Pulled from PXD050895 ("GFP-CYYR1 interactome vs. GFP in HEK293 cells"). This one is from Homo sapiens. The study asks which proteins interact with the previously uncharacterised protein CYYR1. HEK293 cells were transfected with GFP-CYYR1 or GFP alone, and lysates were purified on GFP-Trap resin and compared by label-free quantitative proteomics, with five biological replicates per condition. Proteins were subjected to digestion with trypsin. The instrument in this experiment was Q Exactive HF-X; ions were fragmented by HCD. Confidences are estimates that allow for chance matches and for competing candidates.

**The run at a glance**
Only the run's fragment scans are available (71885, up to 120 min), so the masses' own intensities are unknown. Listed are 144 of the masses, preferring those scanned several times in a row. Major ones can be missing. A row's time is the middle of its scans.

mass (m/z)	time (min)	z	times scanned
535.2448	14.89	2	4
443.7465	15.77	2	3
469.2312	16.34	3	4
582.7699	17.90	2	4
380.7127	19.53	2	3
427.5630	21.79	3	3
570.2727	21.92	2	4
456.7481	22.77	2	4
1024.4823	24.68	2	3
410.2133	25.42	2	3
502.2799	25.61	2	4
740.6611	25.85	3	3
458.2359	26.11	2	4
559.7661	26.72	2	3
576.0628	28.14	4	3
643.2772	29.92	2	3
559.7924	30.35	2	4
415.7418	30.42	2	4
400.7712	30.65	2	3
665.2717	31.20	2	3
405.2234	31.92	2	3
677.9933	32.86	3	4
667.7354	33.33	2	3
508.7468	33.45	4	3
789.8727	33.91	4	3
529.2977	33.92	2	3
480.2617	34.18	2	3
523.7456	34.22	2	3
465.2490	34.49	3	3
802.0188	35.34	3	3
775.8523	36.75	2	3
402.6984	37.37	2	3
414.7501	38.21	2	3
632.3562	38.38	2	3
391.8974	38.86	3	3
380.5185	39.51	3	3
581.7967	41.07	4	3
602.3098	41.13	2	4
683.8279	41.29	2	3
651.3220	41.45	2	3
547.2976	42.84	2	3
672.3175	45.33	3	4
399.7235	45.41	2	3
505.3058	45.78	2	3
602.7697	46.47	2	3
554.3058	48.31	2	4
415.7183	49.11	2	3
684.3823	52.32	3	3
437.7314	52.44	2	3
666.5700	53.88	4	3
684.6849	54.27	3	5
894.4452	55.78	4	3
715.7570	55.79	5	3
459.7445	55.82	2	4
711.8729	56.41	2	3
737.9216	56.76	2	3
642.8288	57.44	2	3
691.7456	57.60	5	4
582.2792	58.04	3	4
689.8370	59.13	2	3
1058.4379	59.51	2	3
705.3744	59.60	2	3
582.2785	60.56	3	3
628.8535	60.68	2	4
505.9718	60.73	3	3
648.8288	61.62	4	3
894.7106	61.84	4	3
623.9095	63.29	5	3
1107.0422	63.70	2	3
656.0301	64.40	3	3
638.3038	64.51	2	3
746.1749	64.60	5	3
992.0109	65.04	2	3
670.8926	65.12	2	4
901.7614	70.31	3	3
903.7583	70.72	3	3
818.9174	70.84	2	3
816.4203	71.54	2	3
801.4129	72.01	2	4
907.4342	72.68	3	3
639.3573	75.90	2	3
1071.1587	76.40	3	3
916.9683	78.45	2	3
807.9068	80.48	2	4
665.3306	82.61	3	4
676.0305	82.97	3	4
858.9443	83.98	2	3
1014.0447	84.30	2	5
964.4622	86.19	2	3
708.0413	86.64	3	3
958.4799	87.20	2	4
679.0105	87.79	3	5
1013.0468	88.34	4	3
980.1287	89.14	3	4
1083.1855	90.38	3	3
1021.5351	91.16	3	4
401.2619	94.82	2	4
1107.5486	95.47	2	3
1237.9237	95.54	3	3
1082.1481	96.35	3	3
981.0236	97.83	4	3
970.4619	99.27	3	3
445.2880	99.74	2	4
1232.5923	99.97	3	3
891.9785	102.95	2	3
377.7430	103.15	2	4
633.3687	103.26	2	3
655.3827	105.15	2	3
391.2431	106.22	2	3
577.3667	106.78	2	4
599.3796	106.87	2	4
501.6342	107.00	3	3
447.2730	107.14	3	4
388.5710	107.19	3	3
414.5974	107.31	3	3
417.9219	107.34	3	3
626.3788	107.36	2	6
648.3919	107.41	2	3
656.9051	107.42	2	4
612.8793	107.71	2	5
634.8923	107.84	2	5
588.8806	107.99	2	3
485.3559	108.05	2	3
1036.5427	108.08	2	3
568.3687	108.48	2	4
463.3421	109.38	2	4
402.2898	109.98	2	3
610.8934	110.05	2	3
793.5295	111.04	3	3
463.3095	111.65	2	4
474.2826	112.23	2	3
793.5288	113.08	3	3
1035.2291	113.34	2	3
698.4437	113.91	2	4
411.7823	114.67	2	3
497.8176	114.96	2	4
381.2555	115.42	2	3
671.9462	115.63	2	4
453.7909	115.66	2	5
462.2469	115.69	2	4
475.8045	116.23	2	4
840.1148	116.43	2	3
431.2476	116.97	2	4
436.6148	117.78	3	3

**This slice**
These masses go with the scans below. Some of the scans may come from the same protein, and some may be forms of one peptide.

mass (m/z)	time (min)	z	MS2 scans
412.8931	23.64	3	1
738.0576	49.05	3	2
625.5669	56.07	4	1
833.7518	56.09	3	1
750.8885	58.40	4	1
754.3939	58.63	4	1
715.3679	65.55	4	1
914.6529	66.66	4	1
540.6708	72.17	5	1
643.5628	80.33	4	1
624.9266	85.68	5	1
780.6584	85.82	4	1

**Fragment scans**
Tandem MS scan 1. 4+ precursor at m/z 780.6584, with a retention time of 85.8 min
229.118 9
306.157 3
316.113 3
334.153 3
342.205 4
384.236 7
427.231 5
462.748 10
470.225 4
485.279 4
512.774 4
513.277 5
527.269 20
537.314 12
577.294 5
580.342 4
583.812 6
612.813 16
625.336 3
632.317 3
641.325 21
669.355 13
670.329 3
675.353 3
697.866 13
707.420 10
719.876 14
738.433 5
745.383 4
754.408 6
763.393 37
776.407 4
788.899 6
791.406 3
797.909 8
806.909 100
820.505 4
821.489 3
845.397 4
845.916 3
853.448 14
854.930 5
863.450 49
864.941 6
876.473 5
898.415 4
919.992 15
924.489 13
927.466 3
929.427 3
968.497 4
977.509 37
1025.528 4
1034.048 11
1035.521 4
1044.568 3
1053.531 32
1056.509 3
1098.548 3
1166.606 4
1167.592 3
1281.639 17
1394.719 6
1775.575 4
Matched peaks: y5 = 527.27; y10 2+ = 512.77; y11 2+ +E = 577.29; y12 2+ +A = 612.81; y13 2+ +L = 669.36; y14 2+ +T = 719.88; y15 2+ +S = 763.39; y16 2+ +S = 806.91; y17 2+ +L = 863.45; y18 2+ +L = 919.99; y19 2+ +D = 977.51; y20 2+ +I = 1034.05; b4 = 384.24; b7 +PGS = 625.34; b8 +L = 738.43; b9 +D = 853.45; b9 2+ = 427.23; b10 +A = 924.49; b10 2+ = 462.75; b11 +E = 1053.53; b12 +I = 1166.61; b12 2+ = 583.81; b13 +D = 1281.64; b13 2+ = 641.33; b14 +L = 1394.72; b14 2+ = 697.87; b15 2+ +L = 754.41; y16-H2O 2+ = 797.91; y17-NH3 2+ = 854.93; y19-H2O 2+ = 968.50; y20-NH3 2+ = 1025.53; b11-H2O = 1035.52; b13-H2O 2+ = 632.32; precursor-NH3 4+ = 776.41; internal-LD = 229.12; internal-DAE = 316.11; internal-IDL = 342.21; internal-PGSLD = 470.23; y10 2+ iso1 = 513.28
Call: GGLRPGSLDAEIDLLSSTLAELNGGRGHASR
Est. probability: 0.99
Alternatives: n/a
Source protein: Thyroid receptor-interacting protein 6 (TRIP6, Q15654)

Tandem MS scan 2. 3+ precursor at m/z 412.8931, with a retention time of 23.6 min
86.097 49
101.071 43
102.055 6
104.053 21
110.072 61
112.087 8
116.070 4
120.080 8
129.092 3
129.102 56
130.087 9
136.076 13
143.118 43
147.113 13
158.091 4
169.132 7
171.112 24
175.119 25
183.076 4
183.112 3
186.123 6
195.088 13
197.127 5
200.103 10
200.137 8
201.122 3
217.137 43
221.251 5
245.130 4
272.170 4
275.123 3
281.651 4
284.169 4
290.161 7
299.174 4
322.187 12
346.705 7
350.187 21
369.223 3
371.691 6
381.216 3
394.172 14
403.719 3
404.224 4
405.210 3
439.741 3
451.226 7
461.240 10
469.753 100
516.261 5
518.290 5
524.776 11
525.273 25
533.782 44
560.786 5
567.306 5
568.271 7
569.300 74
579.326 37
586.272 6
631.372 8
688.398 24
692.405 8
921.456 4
Matched peaks: y1 +R = 175.12; y2 +P = 272.17; y3 +P = 369.22; y6 +GCG = 586.27; y7 2+ +R = 371.69; y9 2+ +PV = 469.75; y10 2+ +Q = 533.78; y11 2+ +A = 569.30; b2 +VA = 171.11; b3 +Q = 299.17; y1-NH3 = 158.09; y9-NH3 2+ = 461.24; y10-NH3 2+ = 525.27; y11-NH3 2+ = 560.79; a2 = 143.12; imm(Q) = 101.07; imm(R-NH3) = 112.09
Call: VAQPVRGCGPPR
Est. probability: 0.99
Alternatives: n/a
Source protein: Thyroid receptor-interacting protein 6 (TRIP6, Q15654)

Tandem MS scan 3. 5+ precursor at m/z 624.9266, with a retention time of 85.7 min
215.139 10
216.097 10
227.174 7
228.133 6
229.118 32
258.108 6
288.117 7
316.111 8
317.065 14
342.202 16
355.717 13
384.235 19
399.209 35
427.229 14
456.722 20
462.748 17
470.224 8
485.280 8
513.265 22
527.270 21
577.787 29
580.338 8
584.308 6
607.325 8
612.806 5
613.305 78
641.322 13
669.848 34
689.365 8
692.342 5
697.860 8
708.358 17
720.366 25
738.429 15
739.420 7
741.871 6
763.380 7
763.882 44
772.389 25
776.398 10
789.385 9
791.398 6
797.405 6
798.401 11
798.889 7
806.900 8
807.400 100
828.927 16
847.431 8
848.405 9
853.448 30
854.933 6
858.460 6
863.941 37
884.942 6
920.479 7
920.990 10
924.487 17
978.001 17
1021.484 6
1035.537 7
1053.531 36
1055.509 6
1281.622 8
Against scan 1, this peptide measures about 0.99 Da heavier. Shared peaks include scan 1's b9 2+, b10, b10 2+, b11, b13, b13 2+, b14 2+ and y5. Moved by the same mass, divided by the ion's charge: scan 1's y10 2+ to 513.27, y11 2+ to 577.79, y12 2+ to 613.31, y13 2+ to 669.85, y14 2+ to 720.37.
Matched peaks: y5 = 527.27; y8 +GGR = 797.41; y8 2+ = 399.21; y9 2+ +N[Deamidated] = 456.72; y10 2+ +L = 513.27; y11 2+ +E = 577.79; y12 2+ +A = 613.31; y13 2+ +L = 669.85; y14 2+ +T = 720.37; y15 2+ +S = 763.88; y16 2+ +S = 807.40; y17 2+ +L = 863.94; y18 2+ +L = 920.48; y19 2+ +D = 978.00; b3 +GGL = 228.13; b4 +R = 384.24; b8 = 738.43; b9 +D = 853.45; b9 2+ = 427.23; b10 +A = 924.49; b10 2+ = 462.75; b11 +E = 1053.53; b13 +ID = 1281.62; b13 2+ = 641.32; b14 2+ +L = 697.86; y16-H2O 2+ = 798.40; y16-NH3 2+ = 798.89; y17-H2O 2+ = 854.93; b7-H2O = 607.33; b11-H2O = 1035.54; b14-NH3 2+ = 689.37; internal-TL = 215.14; internal-LL = 227.17; internal-LD = 229.12; internal-DAE = 316.11; internal-IDL = 342.20; internal-PGSLD = 470.22
Call: GGLRPGSLDAEIDLLSSTLAELN[Deamidated]GGRGHASR
Est. probability: 0.98
Alternatives: n/a
Source protein: Thyroid receptor-interacting protein 6 (TRIP6, Q15654)

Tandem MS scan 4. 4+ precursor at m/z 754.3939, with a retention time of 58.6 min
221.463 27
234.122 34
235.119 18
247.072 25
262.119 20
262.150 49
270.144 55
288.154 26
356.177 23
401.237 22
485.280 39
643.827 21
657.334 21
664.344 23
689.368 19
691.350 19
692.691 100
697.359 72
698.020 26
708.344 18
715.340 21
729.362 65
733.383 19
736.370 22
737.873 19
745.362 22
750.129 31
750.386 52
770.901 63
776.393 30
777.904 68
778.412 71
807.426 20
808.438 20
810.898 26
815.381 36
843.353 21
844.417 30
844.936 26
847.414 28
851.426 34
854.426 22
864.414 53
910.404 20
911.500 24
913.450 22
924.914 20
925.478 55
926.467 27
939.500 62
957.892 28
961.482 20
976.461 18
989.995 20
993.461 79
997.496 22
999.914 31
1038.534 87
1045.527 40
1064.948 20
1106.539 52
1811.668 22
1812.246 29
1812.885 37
Matched peaks: y14 2+ = 770.90; y17 2+ +PHF = 961.48; y18 2+ +G = 990.00; y19 2+ +P = 1038.53; y19 3+ = 692.69; b8 = 729.36; b10 +PL = 939.50; b14 2+ = 664.34; b15 2+ +F = 737.87; y12-NH3 2+ = 657.33; b8-H2O 2+ = 356.18; b16-NH3 2+ = 777.90; a10 = 911.50; precursor-NH3 4+ = 750.13; precursor-NH3 4+ iso1 = 750.39; b16-NH3 2+ iso1 = 778.41
Call: R[Methyl]GASQASGPLPGPHFPLPGRGEVWGPGYR
Est. probability: 0.35
Alternatives: n/a
Source protein: Thyroid receptor-interacting protein 6 (TRIP6, Q15654), if the peptide is right

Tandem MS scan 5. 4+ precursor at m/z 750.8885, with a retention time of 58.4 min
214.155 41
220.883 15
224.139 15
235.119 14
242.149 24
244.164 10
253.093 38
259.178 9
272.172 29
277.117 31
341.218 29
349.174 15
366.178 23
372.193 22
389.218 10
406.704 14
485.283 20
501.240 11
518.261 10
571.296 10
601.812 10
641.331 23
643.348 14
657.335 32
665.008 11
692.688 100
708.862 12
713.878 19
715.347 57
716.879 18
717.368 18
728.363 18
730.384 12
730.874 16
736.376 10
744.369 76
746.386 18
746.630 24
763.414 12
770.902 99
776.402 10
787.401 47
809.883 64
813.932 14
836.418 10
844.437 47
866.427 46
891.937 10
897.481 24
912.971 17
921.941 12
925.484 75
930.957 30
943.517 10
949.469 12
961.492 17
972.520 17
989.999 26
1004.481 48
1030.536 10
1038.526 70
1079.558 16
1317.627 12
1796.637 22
Matched peaks: y14 2+ = 770.90; y15 2+ +F = 844.44; y17 2+ +PH = 961.49; y17 3+ = 641.33; y18 2+ +G = 990.00; y19 2+ +P = 1038.53; y19 3+ = 692.69; y20 3+ +L = 730.38; b4 = 372.19; b6 +QA = 571.30; b8 +SG = 715.35; b9 2+ +P = 406.70; b10 +L = 925.48; b12 +PG = 1079.56; b14 2+ +PH = 657.34; b15 2+ +F = 730.87; b19 2+ = 912.97; b8-H2O 2+ = 349.17; a10 = 897.48; precursor-H2O 4+ = 746.39; precursor-NH3 4+ = 746.63; internal-PH = 235.12
Call: RGASQASGPLPGPHFPLPGRGEVWGPGYR
Est. probability: 0.90
Alternatives: n/a
Source protein: Thyroid receptor-interacting protein 6 (TRIP6, Q15654)
Likely also present: QLFEIDSVDTEGKGDIQQAR, charge 3, m/z 750.37; its peaks: b2 = 242.15; b3 = 389.22; b4 = 518.26; y7 = 787.40; y9 = 972.52

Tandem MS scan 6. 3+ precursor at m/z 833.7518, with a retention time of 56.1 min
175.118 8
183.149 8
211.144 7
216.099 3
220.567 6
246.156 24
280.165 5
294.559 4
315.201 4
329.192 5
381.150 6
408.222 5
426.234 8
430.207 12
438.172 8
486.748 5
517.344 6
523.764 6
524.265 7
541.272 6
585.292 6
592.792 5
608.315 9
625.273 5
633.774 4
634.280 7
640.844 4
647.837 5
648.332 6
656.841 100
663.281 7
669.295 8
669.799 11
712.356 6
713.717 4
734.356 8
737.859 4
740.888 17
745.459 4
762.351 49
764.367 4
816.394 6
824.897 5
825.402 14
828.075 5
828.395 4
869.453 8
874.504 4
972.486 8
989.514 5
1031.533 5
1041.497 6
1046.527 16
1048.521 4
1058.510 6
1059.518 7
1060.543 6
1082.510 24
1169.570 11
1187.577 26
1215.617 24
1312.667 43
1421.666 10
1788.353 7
Matched peaks: y4 = 517.34; y6 +LD = 745.46; y7 +E = 874.50; y8 +D = 989.51; y10 +PE = 1215.62; y10 2+ = 608.32; y11 +P = 1312.67; y11 2+ = 656.84; y15 2+ = 869.45; y18 2+ +PQV = 1031.53; b4 = 381.15; b5 +G = 438.17; b7 +PQ = 663.28; b8 +V = 762.35; b9 2+ +P = 430.21; b10 +L = 972.49; b10 2+ = 486.75; b11 +S = 1059.52; b12 +Q = 1187.58; y11-H2O 2+ = 647.84; y11-NH3 2+ = 648.33; y12-NH3 2+ = 712.36; b11-H2O = 1041.50; b12-H2O = 1169.57; b12-H2O 2+ = 585.29; a3 = 216.10; a8 = 734.36; precursor-NH3 3+ = 828.08; internal-PL-CO = 183.15; internal-PL = 211.14; internal-PLSQ = 426.23
Call: GGEHGPQVPLSQPPEDELDRLTK
Est. probability: 0.99
Alternatives: n/a
Source protein: Thyroid receptor-interacting protein 6 (TRIP6, Q15654)

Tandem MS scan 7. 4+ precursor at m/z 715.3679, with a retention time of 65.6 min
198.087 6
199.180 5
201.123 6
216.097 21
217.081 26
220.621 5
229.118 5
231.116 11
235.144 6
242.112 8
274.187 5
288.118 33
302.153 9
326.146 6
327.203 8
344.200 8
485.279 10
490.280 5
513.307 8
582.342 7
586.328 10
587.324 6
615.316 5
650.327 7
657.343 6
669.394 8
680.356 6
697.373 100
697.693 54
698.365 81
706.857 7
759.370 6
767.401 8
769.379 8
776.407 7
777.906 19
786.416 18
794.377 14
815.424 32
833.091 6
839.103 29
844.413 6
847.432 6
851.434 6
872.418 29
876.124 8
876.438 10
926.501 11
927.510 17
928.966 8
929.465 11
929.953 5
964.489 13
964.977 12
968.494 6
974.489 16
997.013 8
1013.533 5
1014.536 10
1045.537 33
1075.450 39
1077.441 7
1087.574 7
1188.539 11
Matched peaks: y14 2+ = 777.91; y15 2+ +F = 851.43; y17 2+ +PH = 968.49; y18 2+ +G = 997.01; y19 2+ +P = 1045.54; y19 3+ = 697.37; y21 3+ +PL = 767.40; y22 3+ +G = 786.42; y23 3+ +S = 815.42; y24 3+ +A = 839.10; b3 +GAS = 216.10; b9 = 769.38; y11-H2O 2+ = 615.32; b3-H2O = 198.09; b4-H2O = 326.15; internal-SGP = 242.11
Call: GASQASGPLPGPHFPLPGR[Methyl]GEVWGPGYR
Est. probability: 0.30
Alternatives: n/a
Source protein: Thyroid receptor-interacting protein 6 (TRIP6, Q15654), if the peptide is right

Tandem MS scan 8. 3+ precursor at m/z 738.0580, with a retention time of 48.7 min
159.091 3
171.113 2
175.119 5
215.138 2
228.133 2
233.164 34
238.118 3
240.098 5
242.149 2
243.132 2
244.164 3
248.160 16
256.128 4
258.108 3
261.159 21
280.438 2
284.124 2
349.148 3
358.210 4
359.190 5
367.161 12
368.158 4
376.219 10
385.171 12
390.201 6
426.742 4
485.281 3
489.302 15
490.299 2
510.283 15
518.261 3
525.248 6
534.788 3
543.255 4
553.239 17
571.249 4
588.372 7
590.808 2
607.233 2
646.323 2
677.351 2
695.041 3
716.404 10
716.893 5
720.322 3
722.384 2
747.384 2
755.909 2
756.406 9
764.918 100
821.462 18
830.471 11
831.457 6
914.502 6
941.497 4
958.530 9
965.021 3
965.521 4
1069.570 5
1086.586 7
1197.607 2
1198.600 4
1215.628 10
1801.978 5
Matched peaks: y1 +R = 175.12; y8 2+ = 426.74; y14 2+ = 764.92; y15 2+ +L = 821.46; y16 2+ +W = 914.50; y17 2+ +T = 965.02; y19 3+ +GP = 695.04; b3 +[Acetyl]-SGP = 284.12; b4 +T = 385.17; b5 +W = 571.25; y14-H2O 2+ = 755.91; y14-NH3 2+ = 756.41; b4-H2O = 367.16; b5-H2O = 553.24; a3 = 256.13; a5 = 543.26; imm(W) = 159.09; y17 2+ iso1 = 965.52
Call: [Acetyl]-SGPTWLPPKQPEPARAPQGR
Est. probability: 0.90
Alternatives: n/a
Source protein: Thyroid receptor-interacting protein 6 (TRIP6, Q15654)

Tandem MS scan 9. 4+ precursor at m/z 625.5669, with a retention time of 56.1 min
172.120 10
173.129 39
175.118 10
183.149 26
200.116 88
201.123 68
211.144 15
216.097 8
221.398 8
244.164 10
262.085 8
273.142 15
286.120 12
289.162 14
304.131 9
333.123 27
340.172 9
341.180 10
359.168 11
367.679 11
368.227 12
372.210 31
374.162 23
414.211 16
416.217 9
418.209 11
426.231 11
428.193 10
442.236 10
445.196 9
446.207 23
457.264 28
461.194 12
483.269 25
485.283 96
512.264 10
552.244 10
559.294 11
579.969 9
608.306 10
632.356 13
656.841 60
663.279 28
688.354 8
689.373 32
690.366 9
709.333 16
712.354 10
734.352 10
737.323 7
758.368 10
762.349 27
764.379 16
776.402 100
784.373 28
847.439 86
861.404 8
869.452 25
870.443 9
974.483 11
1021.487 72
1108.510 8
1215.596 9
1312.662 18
Same neutral mass as scan 6, at another charge and at about the same time. Recurring here: scan 6's b7, b8, y10, y10 2+, y11, y11 2+ and y15 2+.
Matched peaks: y5 = 632.36; y10 = 1215.60; y10 2+ = 608.31; y11 +P = 1312.66; y11 2+ = 656.84; y13 2+ +SQ = 764.38; y15 2+ +PL = 869.45; y15 3+ = 579.97; b7 = 663.28; b8 +V = 762.35; y3-H2O 2+ = 172.12; y12-NH3 2+ = 712.35; y17-NH3 2+ = 974.48; a3 = 216.10; a8 = 734.35
Call: GGEHGPQVPLSQPPEDELDRLTK
Est. probability: 0.60
Alternatives: n/a
Source protein: Thyroid receptor-interacting protein 6 (TRIP6, Q15654), if the peptide is right

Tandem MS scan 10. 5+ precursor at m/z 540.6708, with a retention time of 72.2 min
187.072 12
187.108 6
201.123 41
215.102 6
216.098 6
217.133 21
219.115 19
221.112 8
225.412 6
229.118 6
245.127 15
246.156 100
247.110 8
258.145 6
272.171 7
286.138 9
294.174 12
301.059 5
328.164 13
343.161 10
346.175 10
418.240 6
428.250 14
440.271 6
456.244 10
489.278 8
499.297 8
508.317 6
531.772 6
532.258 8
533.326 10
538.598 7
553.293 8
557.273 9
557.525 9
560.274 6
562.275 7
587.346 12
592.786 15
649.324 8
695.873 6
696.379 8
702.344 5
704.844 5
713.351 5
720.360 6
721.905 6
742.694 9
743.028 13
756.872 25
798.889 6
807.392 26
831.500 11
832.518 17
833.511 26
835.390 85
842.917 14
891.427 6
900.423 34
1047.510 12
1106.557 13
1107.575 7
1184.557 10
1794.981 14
Matched peaks: y3 +HRK = 440.27; y4 +F = 587.35; y4 2+ = 294.17; y8 = 1047.51; y9 +H = 1184.56; y9 2+ = 592.79; y10 2+ +I = 649.32; y11 2+ +Q = 713.35; y12 2+ +S = 756.87; y13 2+ +T = 807.39; y13 3+ = 538.60; y14 2+ +A = 842.92; y14 3+ = 562.28; y15 2+ +D = 900.42; b3 +GLD = 286.14; b4 +G = 343.16; b5 +I = 456.24; b6 +P = 553.29; y11-NH3 2+ = 704.84; y13-NH3 2+ = 798.89; y15-H2O 2+ = 891.43; a3 = 258.15; a5 = 428.25; internal-PFT-H2O = 328.16; internal-PFT = 346.18
Call: GLDGIPFTVDATSQIHCIEDFHRK
Est. probability: 0.99
Alternatives: n/a
Source protein: Thyroid receptor-interacting protein 6 (TRIP6, Q15654)

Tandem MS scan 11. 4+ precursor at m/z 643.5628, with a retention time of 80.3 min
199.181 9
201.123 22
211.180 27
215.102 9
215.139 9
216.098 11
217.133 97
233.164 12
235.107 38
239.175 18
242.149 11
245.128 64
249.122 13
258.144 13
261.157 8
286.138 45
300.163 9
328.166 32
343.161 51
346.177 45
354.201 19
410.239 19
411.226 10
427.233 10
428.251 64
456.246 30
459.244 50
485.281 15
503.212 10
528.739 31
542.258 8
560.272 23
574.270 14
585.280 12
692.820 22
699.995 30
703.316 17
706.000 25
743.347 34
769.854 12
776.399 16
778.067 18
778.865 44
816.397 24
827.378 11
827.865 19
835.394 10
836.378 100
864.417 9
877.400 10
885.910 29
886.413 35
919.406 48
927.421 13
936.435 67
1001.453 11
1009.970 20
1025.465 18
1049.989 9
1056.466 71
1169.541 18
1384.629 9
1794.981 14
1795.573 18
Relative to scan 10, the neutral mass is about 128.10 Da lighter. The peaks in common include scan 10's b3, b4 and b5. Moved by the same mass, divided by the ion's charge: scan 10's y4 to 459.24 (y3 here), y8 to 919.41 (y7 here), y9 to 1056.47 (y8 here), y9 2+ to 528.74 (y8 2+ here), y10 2+ to 585.28 (y9 2+ here).
Matched peaks: y3 +FHR = 459.24; y4 +D = 574.27; y5 +E = 703.32; y5 3+ = 235.11; y6 +I = 816.40; y7 +C = 919.41; y8 +H = 1056.47; y8 2+ = 528.74; y9 +I = 1169.54; y9 2+ = 585.28; y11 +SQ = 1384.63; y11 2+ = 692.82; y12 2+ +T = 743.35; y13 2+ +A = 778.87; y14 2+ +D = 836.38; y15 2+ +V = 885.91; y16 2+ +T = 936.44; y17 2+ +F = 1009.97; y18 3+ +P = 706.00; b3 +GLD = 286.14; b4 +G = 343.16; b5 +I = 456.25; y13-H2O 2+ = 769.85; y14-H2O 2+ = 827.38; y14-NH3 2+ = 827.87; y15-NH3 2+ = 877.40; y16-H2O 2+ = 927.42; y17-NH3 2+ = 1001.45; y18-NH3 2+ = 1049.99; a3 = 258.14; a5 = 428.25; internal-TV = 201.12; internal-VD = 215.10; internal-SQ = 216.10; internal-PF-CO = 217.13; internal-QI = 242.15; internal-PF = 245.13; internal-FT = 249.12; internal-PFT-H2O = 328.17; internal-PFT = 346.18; internal-PFTVD = 560.27; y15 2+ iso1 = 886.41
Call: GLDGIPFTVDATSQIHCIEDFHR
Est. probability: 0.99
Alternatives: n/a
Source protein: Thyroid receptor-interacting protein 6 (TRIP6, Q15654)

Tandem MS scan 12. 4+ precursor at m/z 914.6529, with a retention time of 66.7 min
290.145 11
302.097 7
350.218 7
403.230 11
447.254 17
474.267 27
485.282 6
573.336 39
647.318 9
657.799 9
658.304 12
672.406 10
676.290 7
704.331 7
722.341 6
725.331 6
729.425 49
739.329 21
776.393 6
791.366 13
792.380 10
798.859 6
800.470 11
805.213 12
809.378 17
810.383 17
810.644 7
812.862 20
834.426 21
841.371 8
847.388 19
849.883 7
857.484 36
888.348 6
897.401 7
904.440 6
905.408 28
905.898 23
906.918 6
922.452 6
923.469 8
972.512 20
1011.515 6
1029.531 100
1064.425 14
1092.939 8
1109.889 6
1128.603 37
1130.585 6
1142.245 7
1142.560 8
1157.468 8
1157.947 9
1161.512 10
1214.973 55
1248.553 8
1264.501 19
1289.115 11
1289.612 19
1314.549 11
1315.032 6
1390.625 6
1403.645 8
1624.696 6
Matched peaks: y2 +DR = 290.15; y3 +L = 403.23; y4 +A = 474.27; y5 +V = 573.34; y6 +V = 672.41; y7 +G = 729.43; y8 +A = 800.47; y9 +G = 857.48; y10 +D = 972.51; y11 +G = 1029.53; y12 +V = 1128.60; b3 +LVH = 350.22; b20 2+ = 1064.43; b21 2+ +G = 1092.94; b22 2+ +E = 1157.47; b23 2+ +D = 1214.97; b24 2+ +V = 1264.50; y11-H2O = 1011.52; internal-GED = 302.10
Call: LVHD[Dehydrated]M[Oxidation]NHPPSGEYFGQCGGCGEDVVGDGAGVVALDR
Est. probability: 0.10
Alternatives: LVHDM[Oxidation]NHPPSGE[Dehydrated]YFGQCGGCGEDVVGDGAGVVALDR (0.10); LVHDM[Oxidation]NHPPS[Dehydrated]GEYFGQCGGCGEDVVGDGAGVVALDR (0.10)
Source protein: Thyroid receptor-interacting protein 6 (TRIP6, Q15654), if the peptide is right

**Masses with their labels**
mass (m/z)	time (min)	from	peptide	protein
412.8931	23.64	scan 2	VAQPVRGCGPPR	TRIP6
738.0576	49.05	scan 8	[Acetyl]-SGPTWLPPKQPEPARAPQGR	TRIP6
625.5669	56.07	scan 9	GGEHGPQVPLSQPPEDELDRLTK (uncertain)	TRIP6, if the peptide is right
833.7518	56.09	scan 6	GGEHGPQVPLSQPPEDELDRLTK	TRIP6
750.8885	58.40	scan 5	RGASQASGPLPGPHFPLPGRGEVWGPGYR	TRIP6
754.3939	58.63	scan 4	R[Methyl]GASQASGPLPGPHFPLPGRGEVWGPGYR (only a guess)	TRIP6, if the peptide is right
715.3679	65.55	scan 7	GASQASGPLPGPHFPLPGR[Methyl]GEVWGPGYR (only a guess)	TRIP6, if the peptide is right
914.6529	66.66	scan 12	LVHD[Dehydrated]M[Oxidation]NHPPSGEYFGQCGGCGEDVVGDGAGVVALDR (only a guess)	TRIP6, if the peptide is right
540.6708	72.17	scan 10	GLDGIPFTVDATSQIHCIEDFHRK	TRIP6
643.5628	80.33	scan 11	GLDGIPFTVDATSQIHCIEDFHR	TRIP6
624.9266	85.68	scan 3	GGLRPGSLDAEIDLLSSTLAELN[Deamidated]GGRGHASR	TRIP6
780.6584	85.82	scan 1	GGLRPGSLDAEIDLLSSTLAELNGGRGHASR	TRIP6

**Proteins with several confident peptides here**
- Scans 1, 2, 3, 5, 6, 8, 10 and 11: 7 peptides of Thyroid receptor-interacting protein 6 (TRIP6, Q15654). These scans cover residues 2-21, 86-116, 174-214, 239-261 and 371-394 of its 476 residues. Scans 4, 7, 9 and 12 may belong here too.